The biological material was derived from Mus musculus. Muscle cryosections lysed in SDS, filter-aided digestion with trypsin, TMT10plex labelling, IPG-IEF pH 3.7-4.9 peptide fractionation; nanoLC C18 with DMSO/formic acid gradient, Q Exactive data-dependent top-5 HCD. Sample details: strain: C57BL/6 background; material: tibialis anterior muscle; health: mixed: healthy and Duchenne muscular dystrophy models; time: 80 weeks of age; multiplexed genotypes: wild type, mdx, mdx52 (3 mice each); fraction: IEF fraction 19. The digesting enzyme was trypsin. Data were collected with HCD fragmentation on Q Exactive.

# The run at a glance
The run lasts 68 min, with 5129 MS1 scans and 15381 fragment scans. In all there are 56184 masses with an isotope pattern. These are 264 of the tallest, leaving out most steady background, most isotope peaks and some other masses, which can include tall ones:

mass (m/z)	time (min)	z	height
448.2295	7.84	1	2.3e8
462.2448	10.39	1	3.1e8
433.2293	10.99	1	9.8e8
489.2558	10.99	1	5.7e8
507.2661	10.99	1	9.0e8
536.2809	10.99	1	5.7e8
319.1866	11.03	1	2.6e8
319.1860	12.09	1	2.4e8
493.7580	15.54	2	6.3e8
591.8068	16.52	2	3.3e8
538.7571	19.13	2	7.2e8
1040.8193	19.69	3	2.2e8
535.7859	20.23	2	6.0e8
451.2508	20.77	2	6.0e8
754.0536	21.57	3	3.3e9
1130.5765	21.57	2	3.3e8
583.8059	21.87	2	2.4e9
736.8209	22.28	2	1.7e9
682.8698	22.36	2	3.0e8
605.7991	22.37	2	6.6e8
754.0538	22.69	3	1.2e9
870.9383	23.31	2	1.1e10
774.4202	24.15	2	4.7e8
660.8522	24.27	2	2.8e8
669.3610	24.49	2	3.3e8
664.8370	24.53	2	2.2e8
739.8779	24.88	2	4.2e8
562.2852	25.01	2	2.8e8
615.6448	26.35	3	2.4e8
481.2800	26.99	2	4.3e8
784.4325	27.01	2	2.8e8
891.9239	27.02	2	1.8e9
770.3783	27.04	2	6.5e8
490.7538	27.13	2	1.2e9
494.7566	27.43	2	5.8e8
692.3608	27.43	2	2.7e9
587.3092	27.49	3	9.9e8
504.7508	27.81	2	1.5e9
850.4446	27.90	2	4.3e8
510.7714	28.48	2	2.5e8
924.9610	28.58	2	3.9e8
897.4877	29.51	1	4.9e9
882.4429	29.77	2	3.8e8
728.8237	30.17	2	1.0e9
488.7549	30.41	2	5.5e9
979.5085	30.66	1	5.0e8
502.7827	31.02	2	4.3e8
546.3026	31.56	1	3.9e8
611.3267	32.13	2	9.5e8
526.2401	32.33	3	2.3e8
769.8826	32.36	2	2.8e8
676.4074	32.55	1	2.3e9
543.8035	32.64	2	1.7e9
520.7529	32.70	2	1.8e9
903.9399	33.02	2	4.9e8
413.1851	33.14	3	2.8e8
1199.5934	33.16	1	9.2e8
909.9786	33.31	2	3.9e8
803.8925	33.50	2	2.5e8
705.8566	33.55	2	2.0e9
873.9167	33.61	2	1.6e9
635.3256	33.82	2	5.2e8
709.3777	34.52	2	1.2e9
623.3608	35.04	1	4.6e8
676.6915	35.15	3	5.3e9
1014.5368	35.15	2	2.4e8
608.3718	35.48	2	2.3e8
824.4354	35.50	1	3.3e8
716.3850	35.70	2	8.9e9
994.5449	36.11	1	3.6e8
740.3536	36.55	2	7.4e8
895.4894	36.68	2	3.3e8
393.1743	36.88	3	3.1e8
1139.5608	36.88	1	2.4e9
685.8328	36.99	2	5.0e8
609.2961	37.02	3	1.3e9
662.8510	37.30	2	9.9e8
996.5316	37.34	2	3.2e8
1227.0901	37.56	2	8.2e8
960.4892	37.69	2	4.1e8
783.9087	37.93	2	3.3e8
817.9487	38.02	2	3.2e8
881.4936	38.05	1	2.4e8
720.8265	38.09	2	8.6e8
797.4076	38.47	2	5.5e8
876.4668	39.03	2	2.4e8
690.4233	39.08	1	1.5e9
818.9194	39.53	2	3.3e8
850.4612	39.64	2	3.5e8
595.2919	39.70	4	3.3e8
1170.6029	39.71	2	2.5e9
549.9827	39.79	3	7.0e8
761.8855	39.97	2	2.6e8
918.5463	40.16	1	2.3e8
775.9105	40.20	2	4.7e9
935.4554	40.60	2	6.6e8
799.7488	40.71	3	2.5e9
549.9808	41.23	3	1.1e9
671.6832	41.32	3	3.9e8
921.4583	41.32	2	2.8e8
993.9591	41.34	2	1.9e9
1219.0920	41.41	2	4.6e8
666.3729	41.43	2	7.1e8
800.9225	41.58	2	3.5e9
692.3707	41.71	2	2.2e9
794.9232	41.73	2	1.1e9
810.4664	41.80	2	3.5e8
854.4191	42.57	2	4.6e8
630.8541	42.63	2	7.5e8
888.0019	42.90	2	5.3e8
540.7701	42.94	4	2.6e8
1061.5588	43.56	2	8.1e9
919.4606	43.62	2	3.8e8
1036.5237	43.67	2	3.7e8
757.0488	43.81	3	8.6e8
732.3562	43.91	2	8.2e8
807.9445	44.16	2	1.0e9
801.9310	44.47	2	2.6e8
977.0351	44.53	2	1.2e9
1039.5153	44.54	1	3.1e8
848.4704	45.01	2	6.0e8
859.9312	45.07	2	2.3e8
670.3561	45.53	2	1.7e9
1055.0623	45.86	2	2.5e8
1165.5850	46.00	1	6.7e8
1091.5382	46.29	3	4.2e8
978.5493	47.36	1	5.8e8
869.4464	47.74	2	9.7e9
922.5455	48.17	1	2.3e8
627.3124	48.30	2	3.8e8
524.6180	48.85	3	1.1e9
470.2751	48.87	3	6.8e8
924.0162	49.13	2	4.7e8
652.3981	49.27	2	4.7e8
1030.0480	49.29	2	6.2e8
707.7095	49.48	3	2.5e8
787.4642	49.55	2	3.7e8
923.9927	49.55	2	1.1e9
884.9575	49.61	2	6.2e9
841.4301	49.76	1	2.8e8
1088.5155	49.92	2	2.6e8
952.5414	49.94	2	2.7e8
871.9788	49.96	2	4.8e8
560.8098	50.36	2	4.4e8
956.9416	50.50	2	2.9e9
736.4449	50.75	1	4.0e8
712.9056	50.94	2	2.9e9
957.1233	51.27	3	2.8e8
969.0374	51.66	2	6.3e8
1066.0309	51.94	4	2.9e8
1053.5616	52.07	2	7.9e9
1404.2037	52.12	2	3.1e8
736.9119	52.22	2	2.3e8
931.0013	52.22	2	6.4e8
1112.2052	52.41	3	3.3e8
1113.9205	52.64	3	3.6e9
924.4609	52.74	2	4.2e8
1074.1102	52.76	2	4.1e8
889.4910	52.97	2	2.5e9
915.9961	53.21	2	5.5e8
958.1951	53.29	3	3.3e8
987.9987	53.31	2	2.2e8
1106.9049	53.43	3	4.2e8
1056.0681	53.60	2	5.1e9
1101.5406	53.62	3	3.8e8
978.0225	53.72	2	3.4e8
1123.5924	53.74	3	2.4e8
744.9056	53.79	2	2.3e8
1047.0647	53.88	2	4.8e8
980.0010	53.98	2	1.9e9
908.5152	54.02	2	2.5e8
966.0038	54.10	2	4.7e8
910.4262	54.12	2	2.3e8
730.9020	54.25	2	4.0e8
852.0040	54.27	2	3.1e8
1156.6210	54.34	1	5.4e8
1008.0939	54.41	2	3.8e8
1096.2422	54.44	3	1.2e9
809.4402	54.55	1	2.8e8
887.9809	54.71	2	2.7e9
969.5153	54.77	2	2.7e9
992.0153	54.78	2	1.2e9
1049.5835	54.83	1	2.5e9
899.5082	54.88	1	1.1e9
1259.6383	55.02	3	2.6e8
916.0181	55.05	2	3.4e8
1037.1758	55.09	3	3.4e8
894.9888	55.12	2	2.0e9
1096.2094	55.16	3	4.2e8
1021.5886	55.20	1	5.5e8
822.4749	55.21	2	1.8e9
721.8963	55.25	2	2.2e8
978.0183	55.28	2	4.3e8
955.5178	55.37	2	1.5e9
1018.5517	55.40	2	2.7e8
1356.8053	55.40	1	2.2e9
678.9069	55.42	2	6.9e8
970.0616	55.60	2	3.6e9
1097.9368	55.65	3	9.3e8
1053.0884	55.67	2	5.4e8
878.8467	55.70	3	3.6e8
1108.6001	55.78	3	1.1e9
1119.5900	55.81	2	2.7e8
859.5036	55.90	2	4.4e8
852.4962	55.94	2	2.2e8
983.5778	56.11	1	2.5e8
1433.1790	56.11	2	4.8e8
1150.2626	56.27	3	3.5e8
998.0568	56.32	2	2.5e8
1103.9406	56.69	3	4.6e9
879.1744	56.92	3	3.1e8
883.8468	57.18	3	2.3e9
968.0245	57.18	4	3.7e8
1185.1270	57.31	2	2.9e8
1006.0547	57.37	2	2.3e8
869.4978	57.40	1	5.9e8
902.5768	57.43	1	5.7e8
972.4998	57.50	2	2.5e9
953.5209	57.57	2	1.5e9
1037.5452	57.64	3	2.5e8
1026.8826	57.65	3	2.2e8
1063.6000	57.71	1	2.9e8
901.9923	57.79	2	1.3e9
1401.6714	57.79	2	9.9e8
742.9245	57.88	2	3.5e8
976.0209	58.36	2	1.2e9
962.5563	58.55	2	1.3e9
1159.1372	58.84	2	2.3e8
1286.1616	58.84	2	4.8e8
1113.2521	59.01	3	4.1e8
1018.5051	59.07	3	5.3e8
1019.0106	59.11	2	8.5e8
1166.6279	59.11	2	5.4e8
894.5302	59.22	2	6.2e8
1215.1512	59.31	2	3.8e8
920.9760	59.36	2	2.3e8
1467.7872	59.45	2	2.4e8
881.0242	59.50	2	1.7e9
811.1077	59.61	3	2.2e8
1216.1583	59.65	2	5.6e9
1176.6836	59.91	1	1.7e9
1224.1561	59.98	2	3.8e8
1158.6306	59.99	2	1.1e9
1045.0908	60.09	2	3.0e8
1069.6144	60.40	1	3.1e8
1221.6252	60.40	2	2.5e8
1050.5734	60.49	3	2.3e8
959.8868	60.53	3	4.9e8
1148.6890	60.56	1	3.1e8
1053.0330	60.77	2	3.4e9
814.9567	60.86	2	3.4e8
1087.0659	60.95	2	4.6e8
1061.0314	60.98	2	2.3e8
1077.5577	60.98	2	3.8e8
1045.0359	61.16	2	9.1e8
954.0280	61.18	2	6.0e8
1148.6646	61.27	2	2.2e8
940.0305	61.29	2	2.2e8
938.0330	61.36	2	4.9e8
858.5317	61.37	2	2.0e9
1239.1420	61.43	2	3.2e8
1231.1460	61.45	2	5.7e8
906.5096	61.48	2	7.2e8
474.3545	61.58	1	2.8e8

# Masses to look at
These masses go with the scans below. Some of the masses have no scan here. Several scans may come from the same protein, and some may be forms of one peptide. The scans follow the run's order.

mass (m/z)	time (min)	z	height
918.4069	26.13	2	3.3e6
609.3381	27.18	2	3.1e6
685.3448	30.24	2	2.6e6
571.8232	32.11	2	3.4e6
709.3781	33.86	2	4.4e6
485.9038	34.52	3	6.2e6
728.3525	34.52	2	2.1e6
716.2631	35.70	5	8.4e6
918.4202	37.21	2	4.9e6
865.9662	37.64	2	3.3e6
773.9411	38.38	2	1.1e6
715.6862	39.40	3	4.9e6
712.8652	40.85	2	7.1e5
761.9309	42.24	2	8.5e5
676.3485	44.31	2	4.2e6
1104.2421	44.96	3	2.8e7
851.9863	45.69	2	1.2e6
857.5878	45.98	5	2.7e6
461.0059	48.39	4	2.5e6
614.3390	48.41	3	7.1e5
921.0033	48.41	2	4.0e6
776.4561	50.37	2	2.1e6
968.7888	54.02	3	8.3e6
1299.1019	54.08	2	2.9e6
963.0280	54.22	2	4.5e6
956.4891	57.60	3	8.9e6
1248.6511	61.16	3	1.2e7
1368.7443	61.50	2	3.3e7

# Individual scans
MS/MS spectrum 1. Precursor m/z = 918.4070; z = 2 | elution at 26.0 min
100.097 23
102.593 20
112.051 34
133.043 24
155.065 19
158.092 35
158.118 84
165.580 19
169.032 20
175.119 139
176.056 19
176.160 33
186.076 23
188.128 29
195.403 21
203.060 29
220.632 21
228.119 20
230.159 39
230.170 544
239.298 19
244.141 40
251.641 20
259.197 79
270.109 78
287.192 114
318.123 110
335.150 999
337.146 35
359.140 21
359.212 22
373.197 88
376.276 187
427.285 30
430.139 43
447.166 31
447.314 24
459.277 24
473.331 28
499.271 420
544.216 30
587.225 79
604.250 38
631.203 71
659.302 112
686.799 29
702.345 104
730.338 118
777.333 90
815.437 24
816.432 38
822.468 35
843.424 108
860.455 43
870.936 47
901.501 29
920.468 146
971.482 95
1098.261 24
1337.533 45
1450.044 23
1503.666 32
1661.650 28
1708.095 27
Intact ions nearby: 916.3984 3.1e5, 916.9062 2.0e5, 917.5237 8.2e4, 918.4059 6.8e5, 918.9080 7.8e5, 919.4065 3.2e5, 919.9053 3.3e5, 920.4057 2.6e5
Top hit: (tmt)-GPDC(cam)AIQTC(cam)PGDC(cam)R (high)
Annotated peaks:
- y1, 175.119
- y2, 335.150
- y5, 604.250
- y11, 1337.533
- b1, 287.192
- b3, 499.271
- b4, 659.302
- b5, 730.338
- b6, 843.424
- b7, 971.482
- y1-NH3, 158.092
- y2-NH3, 318.123
- y5-NH3, 587.225
- a1, 259.197
- a5, 702.345
- internal PGD, 270.109
- internal TC(cam)P, 359.140
- internal C(cam)PGD, 430.139
- C(cam) immonium, 133.043
- intact tag, 230.170

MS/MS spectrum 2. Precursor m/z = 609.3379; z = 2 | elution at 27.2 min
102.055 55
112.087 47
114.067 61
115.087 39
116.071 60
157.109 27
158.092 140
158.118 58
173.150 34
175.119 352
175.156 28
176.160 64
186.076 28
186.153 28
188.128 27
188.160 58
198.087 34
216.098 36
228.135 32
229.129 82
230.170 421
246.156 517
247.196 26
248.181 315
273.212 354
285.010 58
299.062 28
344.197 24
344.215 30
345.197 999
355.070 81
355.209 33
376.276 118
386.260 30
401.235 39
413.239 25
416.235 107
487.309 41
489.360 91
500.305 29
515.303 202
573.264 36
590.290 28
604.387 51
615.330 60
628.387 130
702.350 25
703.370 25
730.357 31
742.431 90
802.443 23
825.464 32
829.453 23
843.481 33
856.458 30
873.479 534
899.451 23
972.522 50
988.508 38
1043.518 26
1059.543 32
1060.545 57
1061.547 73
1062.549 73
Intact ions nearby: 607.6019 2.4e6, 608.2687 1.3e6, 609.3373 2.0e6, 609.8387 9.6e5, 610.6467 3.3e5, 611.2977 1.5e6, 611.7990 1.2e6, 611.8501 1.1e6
Top hit: (tmt)-DGLLNTEAR (low) or (tmt)-DGLLNTAER (very low)
Annotated peaks (top candidate):
- y1, 175.119
- y2, 246.156
- y5, 590.290
- y6, 703.370
- y8, 873.479
- b1, 345.197
- b3, 515.303
- b4, 628.387
- b5, 742.431
- b6, 843.481
- b7, 972.522
- y1-H2O, 157.109
- y1-NH3, 158.092
- y2-NH3, 229.129
- y5-NH3, 573.264
- y8-NH3, 856.458
- b6-H2O, 825.464
- a3, 487.309
- internal NT-H2O, 198.087
- internal NT, 216.098
- internal LN, 228.135
- E immonium, 102.055
- R-NH3 immonium, 112.087
- intact tag, 230.170

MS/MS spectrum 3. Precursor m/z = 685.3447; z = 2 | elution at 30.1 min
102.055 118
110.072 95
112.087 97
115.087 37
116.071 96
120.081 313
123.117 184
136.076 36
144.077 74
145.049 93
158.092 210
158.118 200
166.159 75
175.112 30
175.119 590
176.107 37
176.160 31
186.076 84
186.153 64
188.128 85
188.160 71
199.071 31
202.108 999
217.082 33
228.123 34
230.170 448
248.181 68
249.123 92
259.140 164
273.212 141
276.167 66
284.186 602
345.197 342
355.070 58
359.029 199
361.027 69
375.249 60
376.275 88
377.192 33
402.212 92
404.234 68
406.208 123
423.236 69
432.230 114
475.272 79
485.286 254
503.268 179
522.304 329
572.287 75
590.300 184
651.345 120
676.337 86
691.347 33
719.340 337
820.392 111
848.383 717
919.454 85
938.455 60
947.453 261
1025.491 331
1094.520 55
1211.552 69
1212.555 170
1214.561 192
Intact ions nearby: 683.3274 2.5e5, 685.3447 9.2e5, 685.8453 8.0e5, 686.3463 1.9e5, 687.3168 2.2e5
Top hit: (tmt)-DSASEEVFTR (high)
Annotated peaks:
- y1, 175.119
- y2, 276.167
- y3, 423.236
- y4, 522.304
- y5, 651.345
- y8, 938.455
- y9, 1025.491
- b1, 345.197
- b2, 432.230
- b3, 503.268
- b4, 590.300
- b5, 719.340
- b6, 848.383
- b7, 947.453
- b8, 1094.520
- y1-NH3, 158.092
- y2-NH3, 259.140
- y3-NH3, 406.208
- b4-H2O, 572.287
- a2, 404.234
- a3, 475.272
- a5, 691.347
- a6, 820.392
- a7, 919.454
- parent-H2O 2+, 676.337
- internal SE-H2O, 199.071
- internal SE, 217.082
- internal FT, 249.123
- E immonium, 102.055
- R-NH3 immonium, 112.087
- F immonium, 120.081
- intact tag, 230.170

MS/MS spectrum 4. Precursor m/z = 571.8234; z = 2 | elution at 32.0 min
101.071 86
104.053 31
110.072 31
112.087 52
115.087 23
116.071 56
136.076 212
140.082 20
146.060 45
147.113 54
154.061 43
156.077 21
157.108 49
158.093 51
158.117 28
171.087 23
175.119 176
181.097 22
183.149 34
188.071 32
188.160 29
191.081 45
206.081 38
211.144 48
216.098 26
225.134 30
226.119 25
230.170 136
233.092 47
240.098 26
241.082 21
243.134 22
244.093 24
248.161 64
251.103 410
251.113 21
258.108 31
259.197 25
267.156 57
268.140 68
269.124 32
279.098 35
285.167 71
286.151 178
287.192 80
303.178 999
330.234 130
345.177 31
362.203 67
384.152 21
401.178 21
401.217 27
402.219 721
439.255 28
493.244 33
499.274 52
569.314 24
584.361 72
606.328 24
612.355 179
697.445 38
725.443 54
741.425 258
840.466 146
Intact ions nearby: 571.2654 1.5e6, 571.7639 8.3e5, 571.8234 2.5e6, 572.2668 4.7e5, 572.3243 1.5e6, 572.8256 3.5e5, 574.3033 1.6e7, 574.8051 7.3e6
Top hit: (tmt)-GDPLLDQR (high)
Annotated peaks:
- y1, 175.119
- y2, 303.178
- y6, 741.425
- b1, 287.192
- b2, 402.219
- b3, 499.274
- b4, 612.355
- b5, 725.443
- b6, 840.466
- y1-H2O, 157.108
- y1-NH3, 158.093
- y2-H2O, 285.167
- y2-NH3, 286.151
- y3-NH3, 401.178
- a1, 259.197
- a4, 584.361
- a5, 697.445
- internal PL-CO, 183.149
- internal PL, 211.144
- internal DQ-CO, 216.098
- internal DQ, 244.093
- internal DPLL, 439.255
- Q immonium, 101.071
- R-NH3 immonium, 112.087
- intact tag, 230.170

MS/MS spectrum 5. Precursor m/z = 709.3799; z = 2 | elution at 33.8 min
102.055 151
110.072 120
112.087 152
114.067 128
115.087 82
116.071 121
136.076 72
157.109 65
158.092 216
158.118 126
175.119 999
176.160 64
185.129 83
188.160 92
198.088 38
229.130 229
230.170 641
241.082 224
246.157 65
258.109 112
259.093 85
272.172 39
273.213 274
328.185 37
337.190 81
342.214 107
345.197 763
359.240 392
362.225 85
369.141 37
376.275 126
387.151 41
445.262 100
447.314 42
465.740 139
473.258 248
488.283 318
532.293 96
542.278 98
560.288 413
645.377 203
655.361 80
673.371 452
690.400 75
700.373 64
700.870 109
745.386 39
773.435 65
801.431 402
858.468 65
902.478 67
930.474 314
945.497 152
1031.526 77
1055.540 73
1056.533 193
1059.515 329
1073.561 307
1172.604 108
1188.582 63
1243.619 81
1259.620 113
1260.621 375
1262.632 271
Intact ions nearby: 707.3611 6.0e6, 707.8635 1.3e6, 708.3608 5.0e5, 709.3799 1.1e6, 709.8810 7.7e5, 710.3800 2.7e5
Top hit: (tmt)-DQSLQEELAR (high)
Annotated peaks:
- y1, 175.119
- y2, 246.157
- y3, 359.240
- y4, 488.283
- y6, 745.386
- y7, 858.468
- y8, 945.497
- y9, 1073.561
- b1, 345.197
- b2, 473.258
- b3, 560.288
- b4, 673.371
- b5, 801.431
- b6, 930.474
- b7, 1059.515
- b8, 1172.604
- y1-H2O, 157.109
- y1-NH3, 158.092
- y2-NH3, 229.130
- y3-NH3, 342.214
- y9-H2O, 1055.540
- y9-NH3, 1056.533
- b3-H2O, 542.278
- b4-H2O, 655.361
- a2, 445.262
- a3, 532.293
- a4, 645.377
- a5, 773.435
- a6, 902.478
- a7, 1031.526
- parent-H2O 2+, 700.373
- parent-NH3 2+, 700.870
- internal LA, 185.129
- internal EE-H2O, 241.082
- internal QE, 258.109
- internal EE, 259.093
- internal QEE-H2O, 369.141
- internal QEE, 387.151
- E immonium, 102.055
- R-NH3 immonium, 112.087
- intact tag, 230.170

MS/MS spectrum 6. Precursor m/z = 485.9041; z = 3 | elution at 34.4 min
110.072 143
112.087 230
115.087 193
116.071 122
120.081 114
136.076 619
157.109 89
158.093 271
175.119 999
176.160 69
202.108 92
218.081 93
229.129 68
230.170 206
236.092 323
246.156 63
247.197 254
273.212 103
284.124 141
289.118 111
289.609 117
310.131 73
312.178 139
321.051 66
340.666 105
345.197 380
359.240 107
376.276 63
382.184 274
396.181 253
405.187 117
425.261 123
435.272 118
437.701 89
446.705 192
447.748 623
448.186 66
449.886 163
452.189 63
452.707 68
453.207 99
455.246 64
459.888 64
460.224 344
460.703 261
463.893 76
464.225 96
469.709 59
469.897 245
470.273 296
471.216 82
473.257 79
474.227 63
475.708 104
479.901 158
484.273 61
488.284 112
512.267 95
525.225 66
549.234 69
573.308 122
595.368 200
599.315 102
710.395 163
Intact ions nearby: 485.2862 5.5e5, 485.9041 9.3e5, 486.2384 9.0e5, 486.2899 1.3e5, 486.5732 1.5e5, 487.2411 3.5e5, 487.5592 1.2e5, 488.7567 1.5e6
Against scan 5, this peptide measures about 37.95 Da heavier. Shared peaks include scan 5's b1, b2, y1, y2, y3 and y4.
Top hit: (tmt)-DQSLQEELAR + a calcium ion in place of two protons (+37.947 Da) (site open) (fairly high)
Annotated peaks:
- y1, 175.119
- y2, 246.156
- y3, 359.240
- y4, 488.284
- b1, 345.197
- b2, 473.257
- y1-H2O, 157.109
- y1-NH3, 158.093
- y2-NH3, 229.129
- y4-H2O, 470.273
- b2-H2O, 455.246
- parent-H2O 3+, 479.901
- R-NH3 immonium, 112.087
- intact tag, 230.170

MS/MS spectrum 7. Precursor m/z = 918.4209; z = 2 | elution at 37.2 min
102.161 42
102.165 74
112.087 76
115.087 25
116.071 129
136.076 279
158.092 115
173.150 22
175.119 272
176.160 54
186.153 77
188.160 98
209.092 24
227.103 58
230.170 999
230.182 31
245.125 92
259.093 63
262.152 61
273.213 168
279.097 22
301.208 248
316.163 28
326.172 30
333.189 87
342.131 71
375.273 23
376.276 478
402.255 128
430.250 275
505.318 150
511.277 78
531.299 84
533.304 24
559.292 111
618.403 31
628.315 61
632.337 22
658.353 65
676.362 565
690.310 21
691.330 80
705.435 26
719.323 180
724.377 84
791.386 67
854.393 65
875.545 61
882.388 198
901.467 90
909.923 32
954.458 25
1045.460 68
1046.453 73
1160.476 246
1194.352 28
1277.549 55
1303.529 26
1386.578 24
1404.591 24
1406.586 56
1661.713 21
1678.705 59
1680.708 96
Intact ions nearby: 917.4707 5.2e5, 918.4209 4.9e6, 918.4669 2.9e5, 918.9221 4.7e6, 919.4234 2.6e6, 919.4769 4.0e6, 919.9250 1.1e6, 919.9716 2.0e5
Top hit: (tmt)-AEEC(cam)YYDE(me)TVASR (fairly high)
Annotated peaks:
- y1, 175.119
- y2, 262.152
- y3, 333.189
- y5, 533.304
- y6, 676.362
- y7, 791.386
- y8, 954.458
- y10, 1277.549
- y11, 1406.586
- b1, 301.208
- b2, 430.250
- b3, 559.292
- b4, 719.323
- b5, 882.388
- b6, 1045.460
- b7, 1160.476
- b8, 1303.529
- b9, 1404.591
- b12, 1661.713
- y1-NH3, 158.092
- y2-NH3, 245.125
- y3-NH3, 316.163
- y6-H2O, 658.353
- b9-H2O, 1386.578
- a1, 273.213
- a2, 402.255
- a3, 531.299
- a4, 691.330
- a5, 854.393
- internal EE, 259.093
- internal YD, 279.097
- R-NH3 immonium, 112.087
- Y immonium, 136.076
- intact tag, 230.170

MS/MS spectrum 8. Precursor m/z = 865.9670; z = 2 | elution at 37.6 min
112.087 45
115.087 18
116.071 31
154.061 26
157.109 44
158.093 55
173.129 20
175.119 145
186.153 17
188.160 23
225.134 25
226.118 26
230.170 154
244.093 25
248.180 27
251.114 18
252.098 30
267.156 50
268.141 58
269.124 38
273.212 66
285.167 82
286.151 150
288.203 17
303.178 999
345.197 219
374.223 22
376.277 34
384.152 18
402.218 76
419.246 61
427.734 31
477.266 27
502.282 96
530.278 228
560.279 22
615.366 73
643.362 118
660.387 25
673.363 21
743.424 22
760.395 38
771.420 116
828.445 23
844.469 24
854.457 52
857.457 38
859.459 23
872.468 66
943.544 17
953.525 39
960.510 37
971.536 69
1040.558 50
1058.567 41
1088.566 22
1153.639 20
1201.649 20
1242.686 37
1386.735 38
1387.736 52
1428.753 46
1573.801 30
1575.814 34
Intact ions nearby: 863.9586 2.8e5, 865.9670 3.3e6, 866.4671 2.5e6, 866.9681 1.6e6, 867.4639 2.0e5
Top hit: (tmt)-DGQLQTVSLAADQR (high)
Annotated peaks:
- y1, 175.119
- y2, 303.178
- y5, 560.279
- y6, 673.363
- y7, 760.395
- y8, 859.459
- y9, 960.510
- y10, 1088.566
- y11, 1201.649
- y13, 1386.735
- b1, 345.197
- b2, 402.218
- b3, 530.278
- b4, 643.362
- b5, 771.420
- b6, 872.468
- b7, 971.536
- b8, 1058.567
- b10, 1242.686
- b12, 1428.753
- y1-H2O, 157.109
- y1-NH3, 158.093
- y2-H2O, 285.167
- y2-NH3, 286.151
- b6-H2O, 854.457
- b7-H2O, 953.525
- b8-H2O, 1040.558
- b9-H2O, 1153.639
- a2, 374.223
- a3, 502.282
- a4, 615.366
- a5, 743.424
- a6, 844.469
- a7, 943.544
- parent-NH3 2+, 857.457
- internal DQ, 244.093
- R-NH3 immonium, 112.087
- intact tag, 230.170
- y13 13C, 1387.736

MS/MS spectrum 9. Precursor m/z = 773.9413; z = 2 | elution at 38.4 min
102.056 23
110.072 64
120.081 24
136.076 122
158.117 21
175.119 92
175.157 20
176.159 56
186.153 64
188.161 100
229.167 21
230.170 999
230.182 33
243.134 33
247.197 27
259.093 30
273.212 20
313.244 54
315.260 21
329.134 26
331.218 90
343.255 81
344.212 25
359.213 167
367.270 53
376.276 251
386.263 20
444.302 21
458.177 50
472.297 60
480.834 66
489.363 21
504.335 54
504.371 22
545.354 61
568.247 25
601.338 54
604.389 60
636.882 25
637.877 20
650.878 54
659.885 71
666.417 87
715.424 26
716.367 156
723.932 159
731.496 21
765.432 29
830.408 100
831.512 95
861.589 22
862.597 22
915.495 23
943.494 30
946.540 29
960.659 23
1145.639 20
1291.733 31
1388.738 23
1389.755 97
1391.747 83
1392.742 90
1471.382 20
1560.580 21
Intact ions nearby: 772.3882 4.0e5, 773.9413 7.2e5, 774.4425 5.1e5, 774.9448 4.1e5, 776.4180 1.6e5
Top hit: (tmt)-ELEDNLK(succ)K(tmt) (fairly high)
Annotated peaks:
- y1, 376.276
- y2, 604.389
- y4, 831.512
- y5, 946.540
- b1, 359.213
- b2, 472.297
- b3, 601.338
- b4, 716.367
- b5, 830.408
- b6, 943.494
- a1, 331.218
- a2, 444.302
- a6, 915.495
- parent-NH3 2+, 765.432
- E immonium, 102.056
- intact tag, 230.170

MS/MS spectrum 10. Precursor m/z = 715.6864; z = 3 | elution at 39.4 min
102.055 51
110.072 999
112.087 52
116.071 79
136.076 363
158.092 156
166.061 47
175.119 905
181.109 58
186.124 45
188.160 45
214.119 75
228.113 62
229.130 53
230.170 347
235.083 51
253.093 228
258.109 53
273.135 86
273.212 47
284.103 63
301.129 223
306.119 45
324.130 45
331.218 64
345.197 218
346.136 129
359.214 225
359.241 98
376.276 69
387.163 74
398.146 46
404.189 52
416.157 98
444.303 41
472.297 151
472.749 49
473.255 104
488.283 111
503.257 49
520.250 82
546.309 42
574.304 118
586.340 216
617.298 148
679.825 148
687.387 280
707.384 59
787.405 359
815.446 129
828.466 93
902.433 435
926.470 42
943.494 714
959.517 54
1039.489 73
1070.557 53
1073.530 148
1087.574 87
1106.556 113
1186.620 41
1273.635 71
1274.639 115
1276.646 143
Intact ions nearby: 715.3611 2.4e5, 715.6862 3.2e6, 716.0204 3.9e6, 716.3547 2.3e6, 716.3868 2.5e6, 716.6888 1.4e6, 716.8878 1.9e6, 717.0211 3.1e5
Top hit: (tmt)-ELNELDYHDAVNVNDR (high)
Annotated peaks:
- y1, 175.119
- y3, 404.189
- y4, 503.257
- y5, 617.298
- y7, 787.405
- y8, 902.433
- y9, 1039.489
- y9 2+, 520.250
- b1, 359.214
- b2, 472.297
- b3, 586.340
- b5, 828.466
- b6, 943.494
- b7, 1106.556
- b9 2+, 679.825
- y1-NH3, 158.092
- y3-NH3, 387.163
- b6-NH3, 926.470
- a1, 331.218
- a2, 444.303
- internal VN-CO, 186.124
- internal VN, 214.119
- internal HD, 253.093
- internal YH-CO, 273.135
- internal YH, 301.129
- internal HDA, 324.130
- internal DYH, 416.157
- E immonium, 102.055
- H immonium, 110.072
- R-NH3 immonium, 112.087
- Y immonium, 136.076
- intact tag, 230.170

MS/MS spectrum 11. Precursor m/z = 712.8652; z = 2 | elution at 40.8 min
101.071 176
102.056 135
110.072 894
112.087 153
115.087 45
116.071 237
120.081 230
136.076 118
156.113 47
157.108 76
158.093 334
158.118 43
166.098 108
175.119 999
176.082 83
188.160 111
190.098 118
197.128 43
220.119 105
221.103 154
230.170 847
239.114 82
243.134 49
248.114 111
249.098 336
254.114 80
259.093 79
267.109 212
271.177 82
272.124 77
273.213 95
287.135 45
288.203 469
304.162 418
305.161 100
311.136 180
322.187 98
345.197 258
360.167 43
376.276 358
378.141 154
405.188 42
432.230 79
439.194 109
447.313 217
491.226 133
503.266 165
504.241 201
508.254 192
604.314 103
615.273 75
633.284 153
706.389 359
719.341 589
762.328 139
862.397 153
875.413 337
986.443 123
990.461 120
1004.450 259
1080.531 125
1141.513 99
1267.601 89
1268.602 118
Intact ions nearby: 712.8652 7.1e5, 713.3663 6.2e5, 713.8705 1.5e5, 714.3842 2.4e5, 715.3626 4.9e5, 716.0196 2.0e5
Top hit: (tmt)-DSATDE(me)QLFR (fairly high)
Annotated peaks:
- y1, 175.119
- y2, 322.187
- y5, 706.389
- y9, 1080.531
- b1, 345.197
- b2, 432.230
- b3, 503.266
- b4, 604.314
- b5, 719.341
- b6, 862.397
- b7, 990.461
- y1-H2O, 157.108
- y1-NH3, 158.093
- y2-NH3, 305.161
- Q immonium, 101.071
- R-NH3 immonium, 112.087
- F immonium, 120.081
- intact tag, 230.170

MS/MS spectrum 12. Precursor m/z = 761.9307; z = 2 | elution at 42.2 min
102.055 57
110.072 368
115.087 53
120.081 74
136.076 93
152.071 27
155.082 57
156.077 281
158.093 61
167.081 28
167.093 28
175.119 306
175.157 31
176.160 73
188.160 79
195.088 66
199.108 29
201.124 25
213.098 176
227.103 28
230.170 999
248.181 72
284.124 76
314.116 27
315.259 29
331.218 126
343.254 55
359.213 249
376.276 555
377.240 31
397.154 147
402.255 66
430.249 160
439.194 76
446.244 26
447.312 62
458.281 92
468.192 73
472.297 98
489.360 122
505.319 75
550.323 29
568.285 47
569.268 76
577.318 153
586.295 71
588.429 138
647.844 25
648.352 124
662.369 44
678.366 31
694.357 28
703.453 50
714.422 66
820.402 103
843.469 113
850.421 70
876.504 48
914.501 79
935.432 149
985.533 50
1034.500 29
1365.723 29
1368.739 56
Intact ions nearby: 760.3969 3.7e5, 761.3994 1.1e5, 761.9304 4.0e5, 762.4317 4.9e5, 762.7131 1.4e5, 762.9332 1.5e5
Top hit: (tmt)-EAFAGDDVIK(tmt) (high)
Annotated peaks:
- y1, 376.276
- y2, 489.360
- y3, 588.429
- y4, 703.453
- b1, 359.213
- b2, 430.249
- b3, 577.318
- b4, 648.352
- b6, 820.402
- b7, 935.432
- b8, 1034.500
- a1, 331.218
- a2, 402.255
- E immonium, 102.055
- F immonium, 120.081
- intact tag, 230.170

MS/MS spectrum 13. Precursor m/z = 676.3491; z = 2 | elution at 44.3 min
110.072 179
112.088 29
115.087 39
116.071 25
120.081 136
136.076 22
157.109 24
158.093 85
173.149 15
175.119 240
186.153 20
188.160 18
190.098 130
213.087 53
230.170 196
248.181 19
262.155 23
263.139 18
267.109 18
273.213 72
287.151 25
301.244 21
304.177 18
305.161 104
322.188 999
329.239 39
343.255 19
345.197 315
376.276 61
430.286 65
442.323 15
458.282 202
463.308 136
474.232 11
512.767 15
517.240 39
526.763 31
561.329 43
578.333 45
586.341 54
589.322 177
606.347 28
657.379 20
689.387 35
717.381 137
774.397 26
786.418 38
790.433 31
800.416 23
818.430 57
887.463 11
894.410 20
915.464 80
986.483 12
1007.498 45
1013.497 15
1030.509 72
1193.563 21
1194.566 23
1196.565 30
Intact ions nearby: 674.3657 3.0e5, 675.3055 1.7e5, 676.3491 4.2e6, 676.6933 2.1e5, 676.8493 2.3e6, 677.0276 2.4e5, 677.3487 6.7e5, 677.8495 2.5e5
Top hit: (tmt)-DLMQTPN(deam)FR (high)
Annotated peaks:
- y1, 175.119
- y2, 322.188
- y7, 894.410
- y8, 1007.498
- b1, 345.197
- b2, 458.282
- b3, 589.322
- b4, 717.381
- b5, 818.430
- b7, 1030.509
- y1-H2O, 157.109
- y1-NH3, 158.093
- y2-H2O, 304.177
- y2-NH3, 305.161
- y4-NH3, 517.240
- b5-H2O, 800.416
- a2, 430.286
- a3, 561.329
- a4, 689.387
- a5, 790.433
- internal PN(deam), 213.087
- R-NH3 immonium, 112.088
- F immonium, 120.081
- intact tag, 230.170

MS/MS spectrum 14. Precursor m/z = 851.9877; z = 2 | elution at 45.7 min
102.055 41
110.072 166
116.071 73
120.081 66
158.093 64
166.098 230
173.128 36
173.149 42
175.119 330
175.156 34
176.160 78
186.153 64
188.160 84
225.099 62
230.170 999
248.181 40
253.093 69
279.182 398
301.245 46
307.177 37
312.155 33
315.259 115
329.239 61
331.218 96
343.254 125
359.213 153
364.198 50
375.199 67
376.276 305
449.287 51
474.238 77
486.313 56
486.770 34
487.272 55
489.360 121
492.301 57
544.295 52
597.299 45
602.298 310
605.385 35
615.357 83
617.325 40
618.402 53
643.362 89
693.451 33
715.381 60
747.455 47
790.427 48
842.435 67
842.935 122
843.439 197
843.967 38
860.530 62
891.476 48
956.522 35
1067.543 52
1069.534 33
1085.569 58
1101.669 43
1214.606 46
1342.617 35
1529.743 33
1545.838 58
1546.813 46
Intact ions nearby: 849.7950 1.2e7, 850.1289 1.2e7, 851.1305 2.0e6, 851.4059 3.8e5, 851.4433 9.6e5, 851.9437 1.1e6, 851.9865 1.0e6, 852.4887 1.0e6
Top hit: (tmt)-EQDLQLEELK(tmt) (high)
Annotated peaks:
- y1, 376.276
- y2, 489.360
- y3, 618.402
- y5, 860.530
- y7, 1101.669
- b1, 359.213
- b2, 487.272
- b3, 602.298
- b4, 715.381
- b5, 843.439
- b6, 956.522
- b7, 1085.569
- b8, 1214.606
- a1, 331.218
- E immonium, 102.055
- intact tag, 230.170

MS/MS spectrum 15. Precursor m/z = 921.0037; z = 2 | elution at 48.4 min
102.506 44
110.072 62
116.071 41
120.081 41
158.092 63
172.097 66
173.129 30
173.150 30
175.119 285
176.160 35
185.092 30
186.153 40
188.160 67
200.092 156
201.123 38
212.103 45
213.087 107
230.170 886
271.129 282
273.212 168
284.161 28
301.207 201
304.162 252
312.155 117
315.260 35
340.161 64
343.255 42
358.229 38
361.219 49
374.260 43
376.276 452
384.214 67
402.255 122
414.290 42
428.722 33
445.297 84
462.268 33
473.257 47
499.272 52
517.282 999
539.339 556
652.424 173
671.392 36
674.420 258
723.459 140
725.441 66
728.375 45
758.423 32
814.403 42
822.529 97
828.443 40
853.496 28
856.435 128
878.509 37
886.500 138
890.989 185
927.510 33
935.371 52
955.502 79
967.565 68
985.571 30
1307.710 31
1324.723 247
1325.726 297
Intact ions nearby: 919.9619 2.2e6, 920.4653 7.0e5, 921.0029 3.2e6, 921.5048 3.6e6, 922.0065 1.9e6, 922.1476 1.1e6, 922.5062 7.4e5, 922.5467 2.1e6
Top hit: (tmt)-ATDPNQVPDVISSIR (high)
Annotated peaks:
- y1, 175.119
- y4, 462.268
- y6, 674.420
- y8, 886.500
- y9, 985.571
- y12, 1324.723
- b1, 301.207
- b2, 402.255
- b3, 517.282
- b5, 728.375
- b6, 856.435
- b7, 955.502
- y1-NH3, 158.092
- y9-H2O, 967.565
- b3-H2O, 499.272
- a1, 273.212
- a2, 374.260
- a6, 828.443
- a7, 927.510
- internal VPD, 312.155
- internal PNQ, 340.161
- intact tag, 230.170
- y12 13C, 1325.726

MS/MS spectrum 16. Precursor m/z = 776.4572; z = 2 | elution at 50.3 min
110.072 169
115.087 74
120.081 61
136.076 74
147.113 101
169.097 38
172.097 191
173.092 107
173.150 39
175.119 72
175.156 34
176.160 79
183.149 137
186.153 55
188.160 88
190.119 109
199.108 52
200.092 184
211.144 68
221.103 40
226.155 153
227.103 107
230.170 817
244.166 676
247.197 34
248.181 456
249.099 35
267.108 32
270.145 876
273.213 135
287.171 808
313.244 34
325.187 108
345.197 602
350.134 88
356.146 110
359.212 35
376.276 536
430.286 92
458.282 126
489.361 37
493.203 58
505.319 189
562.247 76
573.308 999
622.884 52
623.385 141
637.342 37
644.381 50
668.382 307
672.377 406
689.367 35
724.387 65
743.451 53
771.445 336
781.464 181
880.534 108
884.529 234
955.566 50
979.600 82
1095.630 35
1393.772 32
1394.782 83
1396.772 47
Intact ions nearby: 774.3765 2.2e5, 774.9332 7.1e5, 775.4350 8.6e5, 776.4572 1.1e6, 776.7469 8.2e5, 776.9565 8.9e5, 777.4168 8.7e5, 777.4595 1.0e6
Top hit: (tmt)-DIDVVIYEK(tmt) (high)
Annotated peaks:
- y1, 376.276
- y2, 505.319
- y3, 668.382
- y4, 781.464
- y5, 880.534
- y6, 979.600
- b1, 345.197
- b2, 458.282
- b3, 573.308
- b4, 672.377
- b5, 771.445
- b6, 884.529
- a2, 430.286
- a4, 644.381
- a5, 743.451
- Y immonium, 136.076
- intact tag, 230.170

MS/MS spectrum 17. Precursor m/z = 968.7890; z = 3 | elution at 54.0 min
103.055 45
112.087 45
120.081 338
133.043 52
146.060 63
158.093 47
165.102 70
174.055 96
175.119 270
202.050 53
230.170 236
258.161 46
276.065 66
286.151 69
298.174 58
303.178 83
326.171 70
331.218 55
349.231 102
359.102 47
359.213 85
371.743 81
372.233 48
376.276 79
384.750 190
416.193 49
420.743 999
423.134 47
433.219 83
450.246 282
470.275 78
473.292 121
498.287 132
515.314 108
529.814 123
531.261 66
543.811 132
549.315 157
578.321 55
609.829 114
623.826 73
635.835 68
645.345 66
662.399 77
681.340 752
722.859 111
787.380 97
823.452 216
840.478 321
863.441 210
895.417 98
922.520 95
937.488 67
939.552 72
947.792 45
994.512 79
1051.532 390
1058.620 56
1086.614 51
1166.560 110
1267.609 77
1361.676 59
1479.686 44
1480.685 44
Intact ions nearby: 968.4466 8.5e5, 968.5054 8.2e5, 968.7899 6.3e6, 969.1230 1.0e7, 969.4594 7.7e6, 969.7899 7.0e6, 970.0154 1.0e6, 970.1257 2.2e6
Top hit: (tmt)-ERPLDVFC(cam)DM(ox)ETDGGGW(diox)LVFQR (fairly high)
Annotated peaks:
- y1, 175.119
- y2, 303.178
- y3, 450.246
- y4, 549.315
- y5, 662.399
- y7, 937.488
- y8, 994.512
- y9, 1051.532
- y10, 1166.560
- y11, 1267.609
- b1, 359.213
- b2, 515.314
- b2 2+, 258.161
- b5, 840.478
- b5 2+, 420.743
- b6, 939.552
- b6 2+, 470.275
- b7, 1086.614
- b7 2+, 543.811
- b8 2+, 623.826
- b9, 1361.676
- b9 2+, 681.340
- y1-NH3, 158.093
- y2-NH3, 286.151
- y3-NH3, 433.219
- y6-NH3, 863.441
- y13-CH4SO, 1479.686
- b2-NH3, 498.287
- b3-NH3 2+, 298.174
- b5-NH3, 823.452
- b6-NH3, 922.520
- a1, 331.218
- a7, 1058.620
- internal C(cam)D, 276.065
- internal PLD, 326.171
- internal FC(cam)D, 423.134
- R-NH3 immonium, 112.087
- F immonium, 120.081
- C(cam) immonium, 133.043
- intact tag, 230.170
- y13-CH4SO 13C, 1480.685

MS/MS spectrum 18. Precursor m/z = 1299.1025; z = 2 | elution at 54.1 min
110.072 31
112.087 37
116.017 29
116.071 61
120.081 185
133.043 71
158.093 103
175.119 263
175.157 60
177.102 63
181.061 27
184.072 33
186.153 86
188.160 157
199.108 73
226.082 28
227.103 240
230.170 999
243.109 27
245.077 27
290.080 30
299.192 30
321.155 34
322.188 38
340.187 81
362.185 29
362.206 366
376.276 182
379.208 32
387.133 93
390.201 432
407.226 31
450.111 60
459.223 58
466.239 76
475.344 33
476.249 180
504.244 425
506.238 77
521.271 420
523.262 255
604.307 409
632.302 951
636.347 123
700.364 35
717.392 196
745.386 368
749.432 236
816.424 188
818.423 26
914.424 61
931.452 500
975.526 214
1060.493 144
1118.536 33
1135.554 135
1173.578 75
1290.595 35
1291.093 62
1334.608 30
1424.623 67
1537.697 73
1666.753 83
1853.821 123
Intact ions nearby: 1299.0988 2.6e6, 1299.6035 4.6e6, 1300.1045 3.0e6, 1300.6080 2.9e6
Top hit: (tmt)-C(cam)NQIADELC(cam)EC(cam)PELLGSGFR (high)
Annotated peaks:
- y1, 175.119
- y2, 322.188
- y3, 379.208
- y4, 466.239
- y5, 523.262
- y6, 636.347
- y7, 749.432
- y9, 975.526
- y10, 1135.554
- y12, 1424.623
- y14, 1666.753
- b1, 390.201
- b2, 504.244
- b3, 632.302
- b4, 745.386
- b5, 816.424
- b6, 931.452
- b7, 1060.493
- b8, 1173.578
- y1-NH3, 158.093
- y3-NH3, 362.185
- y5-NH3, 506.238
- y10-NH3, 1118.536
- b6-NH3, 914.424
- a1, 362.206
- a2, 476.249
- a3, 604.307
- a4, 717.392
- parent-NH3 2+, 1290.595
- internal PE-CO, 199.108
- internal PE, 227.103
- internal NQ, 243.109
- internal DE, 245.077
- internal C(cam)E, 290.080
- internal PEL, 340.187
- internal EC(cam)P, 387.133
- internal C(cam)EC(cam), 450.111
- R-NH3 immonium, 112.087
- F immonium, 120.081
- C(cam) immonium, 133.043
- intact tag, 230.170
- parent-NH3 2+ 13C, 1291.093

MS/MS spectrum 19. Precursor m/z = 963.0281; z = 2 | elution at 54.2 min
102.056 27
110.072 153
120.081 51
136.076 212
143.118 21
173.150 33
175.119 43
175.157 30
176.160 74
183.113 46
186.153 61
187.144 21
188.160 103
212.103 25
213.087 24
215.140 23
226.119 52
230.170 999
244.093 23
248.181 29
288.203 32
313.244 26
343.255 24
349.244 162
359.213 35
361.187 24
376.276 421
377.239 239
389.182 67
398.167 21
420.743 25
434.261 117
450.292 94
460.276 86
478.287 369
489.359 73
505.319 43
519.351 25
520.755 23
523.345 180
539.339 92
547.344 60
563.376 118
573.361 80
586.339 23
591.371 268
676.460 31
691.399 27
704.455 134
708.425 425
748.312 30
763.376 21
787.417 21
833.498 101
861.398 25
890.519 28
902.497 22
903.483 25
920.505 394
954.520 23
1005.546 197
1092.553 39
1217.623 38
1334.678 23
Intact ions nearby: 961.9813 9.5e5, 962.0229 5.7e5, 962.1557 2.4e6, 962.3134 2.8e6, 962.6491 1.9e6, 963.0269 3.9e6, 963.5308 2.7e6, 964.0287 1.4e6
Top hit: (tmt)-FTILEGDPDGQFK(tmt) (high)
Annotated peaks:
- y1, 376.276
- y2, 523.345
- y4, 708.425
- y6, 920.505
- y8, 1092.553
- y10, 1334.678
- b1, 377.239
- b2, 478.287
- b3, 591.371
- b4, 704.455
- b5, 833.498
- b6, 890.519
- b7, 1005.546
- b9, 1217.623
- y4-NH3, 691.399
- y6-H2O, 902.497
- y6-NH3, 903.483
- b2-H2O, 460.276
- b3-H2O, 573.361
- a1, 349.244
- a2, 450.292
- a3, 563.376
- a4, 676.460
- parent-NH3 2+, 954.520
- internal TI-CO, 187.144
- internal DP, 213.087
- internal TI, 215.140
- internal PDGQ, 398.167
- E immonium, 102.056
- F immonium, 120.081
- intact tag, 230.170

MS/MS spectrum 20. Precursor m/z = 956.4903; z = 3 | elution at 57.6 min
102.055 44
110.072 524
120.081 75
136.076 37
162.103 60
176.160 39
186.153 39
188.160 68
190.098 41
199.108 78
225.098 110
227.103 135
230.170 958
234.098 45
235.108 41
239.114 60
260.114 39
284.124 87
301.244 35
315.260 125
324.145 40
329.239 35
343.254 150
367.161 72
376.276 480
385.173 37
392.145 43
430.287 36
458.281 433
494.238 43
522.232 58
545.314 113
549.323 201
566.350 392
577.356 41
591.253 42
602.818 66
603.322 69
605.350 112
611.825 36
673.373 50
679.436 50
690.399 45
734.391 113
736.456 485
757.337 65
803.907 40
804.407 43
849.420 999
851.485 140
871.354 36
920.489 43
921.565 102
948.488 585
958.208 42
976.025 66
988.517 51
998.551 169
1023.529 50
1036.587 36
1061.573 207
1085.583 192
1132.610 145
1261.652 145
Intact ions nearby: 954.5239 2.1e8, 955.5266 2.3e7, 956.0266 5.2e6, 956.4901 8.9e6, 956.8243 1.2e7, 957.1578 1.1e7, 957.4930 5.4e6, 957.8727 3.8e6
Top hit: (tmt)-IDFEDVIAEPEGTHSFDGIW(kyn)K(tmt) (fairly high)
Annotated peaks:
- y1, 376.276
- y2, 566.350
- y3, 679.436
- y4, 736.456
- y5, 851.485
- y6, 998.551
- y7, 1085.583
- y8 2+, 611.825
- y12 2+, 803.907
- b1, 343.254
- b2, 458.281
- b3, 605.350
- b4, 734.391
- b5, 849.420
- b6, 948.488
- b7, 1061.573
- b8, 1132.610
- b9, 1261.652
- y2-NH3, 549.323
- y8-H2O 2+, 602.818
- a1, 315.260
- a2, 430.287
- a3, 577.356
- a6, 920.489
- internal EP-CO, 199.108
- internal HS, 225.098
- internal EP, 227.103
- internal SF, 235.108
- internal TH, 239.114
- internal PEG, 284.124
- internal PEGT, 385.173
- internal DFE, 392.145
- internal PEGTH, 522.232
- E immonium, 102.055
- H immonium, 110.072
- F immonium, 120.081
- intact tag, 230.170
- y8-H2O 2+ 13C, 603.322
- y12 2+ 13C, 804.407

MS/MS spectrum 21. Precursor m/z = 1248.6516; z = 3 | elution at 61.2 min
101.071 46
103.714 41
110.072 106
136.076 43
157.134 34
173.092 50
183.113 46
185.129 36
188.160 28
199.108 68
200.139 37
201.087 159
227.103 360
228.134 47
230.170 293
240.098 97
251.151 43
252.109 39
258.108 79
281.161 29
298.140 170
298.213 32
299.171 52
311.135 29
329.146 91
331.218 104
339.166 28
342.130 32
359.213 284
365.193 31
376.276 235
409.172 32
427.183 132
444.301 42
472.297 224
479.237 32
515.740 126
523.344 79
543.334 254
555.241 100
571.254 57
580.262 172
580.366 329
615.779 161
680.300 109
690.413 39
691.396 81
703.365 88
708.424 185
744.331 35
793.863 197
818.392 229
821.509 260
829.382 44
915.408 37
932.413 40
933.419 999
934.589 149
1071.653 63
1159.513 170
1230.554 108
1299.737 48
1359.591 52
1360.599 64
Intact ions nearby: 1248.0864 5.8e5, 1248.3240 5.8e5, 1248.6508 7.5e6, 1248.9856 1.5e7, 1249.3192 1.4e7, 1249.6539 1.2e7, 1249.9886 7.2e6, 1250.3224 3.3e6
Top hit: (tmt)-ELAC(cam)DDPEAEQVALLAVDYLNNHLLQGFK(tmt) (high)
Annotated peaks:
- y1, 376.276
- y2, 523.344
- y3, 580.366
- y4, 708.424
- y5, 821.509
- y6, 934.589
- y7, 1071.653
- y9, 1299.737
- b1, 359.213
- b2, 472.297
- b3, 543.334
- b4, 703.365
- b5, 818.392
- b6, 933.419
- b8, 1159.513
- b9, 1230.554
- b10, 1359.591
- y4-H2O, 690.413
- y4-NH3, 691.396
- b6-H2O, 915.408
- a1, 331.218
- a2, 444.301
- internal LA-CO, 157.134
- internal EA-CO, 173.092
- internal LA, 185.129
- internal PE-CO, 199.108
- internal QV-CO, 200.139
- internal EA, 201.087
- internal PE, 227.103
- internal QV, 228.134
- internal EQ-H2O, 240.098
- internal HL, 251.151
- internal NH, 252.109
- internal EQ, 258.108
- internal PEA, 298.140
- internal ALL, 298.213
- internal QVA, 299.171
- internal AEQ-H2O, 311.135
- internal AEQ, 329.146
- internal DPE, 342.130
- internal NHL, 365.193
- internal PEAE, 427.183
- internal LNNH, 479.237
- internal PEAEQ, 555.241
- Q immonium, 101.071
- H immonium, 110.072
- Y immonium, 136.076
- intact tag, 230.170
- b10 13C, 1360.599

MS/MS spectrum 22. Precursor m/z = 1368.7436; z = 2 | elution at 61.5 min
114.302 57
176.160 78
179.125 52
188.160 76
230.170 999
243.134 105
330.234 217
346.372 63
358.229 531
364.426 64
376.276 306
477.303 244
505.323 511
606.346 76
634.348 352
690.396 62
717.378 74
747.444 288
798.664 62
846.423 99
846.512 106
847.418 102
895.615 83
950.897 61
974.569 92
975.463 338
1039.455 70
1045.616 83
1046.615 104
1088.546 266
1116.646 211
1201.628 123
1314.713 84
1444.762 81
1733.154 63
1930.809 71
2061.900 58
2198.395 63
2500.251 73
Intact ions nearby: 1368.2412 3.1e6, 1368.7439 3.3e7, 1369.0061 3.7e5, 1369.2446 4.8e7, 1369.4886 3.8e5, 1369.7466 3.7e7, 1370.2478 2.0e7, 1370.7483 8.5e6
Top hit: no confident match

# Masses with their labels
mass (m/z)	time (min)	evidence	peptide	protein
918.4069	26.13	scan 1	(tmt)-GPDC(cam)AIQTC(cam)PGDC(cam)R	Tnxb
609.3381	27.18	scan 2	(tmt)-DGLLNTEAR (only a guess)	-
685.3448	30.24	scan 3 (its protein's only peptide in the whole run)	(tmt)-DSASEEVFTR	Ube3c (rests on one peptide)
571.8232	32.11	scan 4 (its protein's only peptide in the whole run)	(tmt)-GDPLLDQR	Snrnp200 (rests on one peptide)
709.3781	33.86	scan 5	(tmt)-DQSLQEELAR	Actn2
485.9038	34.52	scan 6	(tmt)-DQSLQEELAR, carrying a calcium ion in place of two protons (+37.947 Da) at an undetermined site	Actn2
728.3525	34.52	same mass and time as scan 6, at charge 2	(tmt)-DQSLQEELAR + a calcium ion in place of two protons (+37.947 Da) (site open)	Actn2
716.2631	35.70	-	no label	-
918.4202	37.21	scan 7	(tmt)-AEEC(cam)YYDE(me)TVASR	Lama2
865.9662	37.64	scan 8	(tmt)-DGQLQTVSLAADQR	Tnxb
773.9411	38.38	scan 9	(tmt)-ELEDNLK(succ)K(tmt)	Lama2
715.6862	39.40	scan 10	(tmt)-ELNELDYHDAVNVNDR	Actn2
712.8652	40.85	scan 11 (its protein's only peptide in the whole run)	(tmt)-DSATDE(me)QLFR	Rabggta (rests on one peptide)
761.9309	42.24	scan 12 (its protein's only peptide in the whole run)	(tmt)-EAFAGDDVIK(tmt)	Utp14a (rests on one peptide)
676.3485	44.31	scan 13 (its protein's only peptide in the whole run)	(tmt)-DLMQTPN(deam)FR	Gpd1 (rests on one peptide)
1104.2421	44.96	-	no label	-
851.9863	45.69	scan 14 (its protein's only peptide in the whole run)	(tmt)-EQDLQLEELK(tmt)	Uso1 (rests on one peptide)
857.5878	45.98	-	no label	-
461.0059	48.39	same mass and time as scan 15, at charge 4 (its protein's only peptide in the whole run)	(tmt)-ATDPNQVPDVISSIR	Tbc1d4 (rests on one peptide)
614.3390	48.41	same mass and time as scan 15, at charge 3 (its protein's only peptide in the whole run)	(tmt)-ATDPNQVPDVISSIR	Tbc1d4 (rests on one peptide)
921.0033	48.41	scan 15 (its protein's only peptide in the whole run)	(tmt)-ATDPNQVPDVISSIR	Tbc1d4 (rests on one peptide)
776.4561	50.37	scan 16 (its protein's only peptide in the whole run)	(tmt)-DIDVVIYEK(tmt)	Helb (rests on one peptide)
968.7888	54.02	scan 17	(tmt)-ERPLDVFC(cam)DM(ox)ETDGGGW(diox)LVFQR	Tnxb
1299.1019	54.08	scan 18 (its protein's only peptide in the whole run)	(tmt)-C(cam)NQIADELC(cam)EC(cam)PELLGSGFR	Gclc (rests on one peptide)
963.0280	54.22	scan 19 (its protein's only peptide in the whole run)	(tmt)-FTILEGDPDGQFK(tmt)	Cdh15 (rests on one peptide)
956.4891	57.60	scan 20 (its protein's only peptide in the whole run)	(tmt)-IDFEDVIAEPEGTHSFDGIW(kyn)K(tmt)	Cav1 (rests on one peptide)
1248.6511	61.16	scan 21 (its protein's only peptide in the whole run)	(tmt)-ELAC(cam)DDPEAEQVALLAVDYLNNHLLQGFK(tmt)	Ahsg (rests on one peptide)
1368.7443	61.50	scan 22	no label	-

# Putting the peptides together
- Scans 1, 8 and 17: 3 peptides of Tenascin XB (Tnxb, A0A5F8MPH8). These scans cover residues 698-711, 3603-3616 and 4165-4186 of its 4356 residues.
- Scans 5, 6 and 10: 2 peptides of Alpha-actinin-2 (Actn2, Q9JI91). These scans cover residues 467-482 and 622-631 of its 894 residues.
- Scans 7 and 9: 2 peptides of Laminin subunit alpha-2 (Lama2, Q60675). These scans cover residues 346-358 and 2114-2121 of its 3118 residues.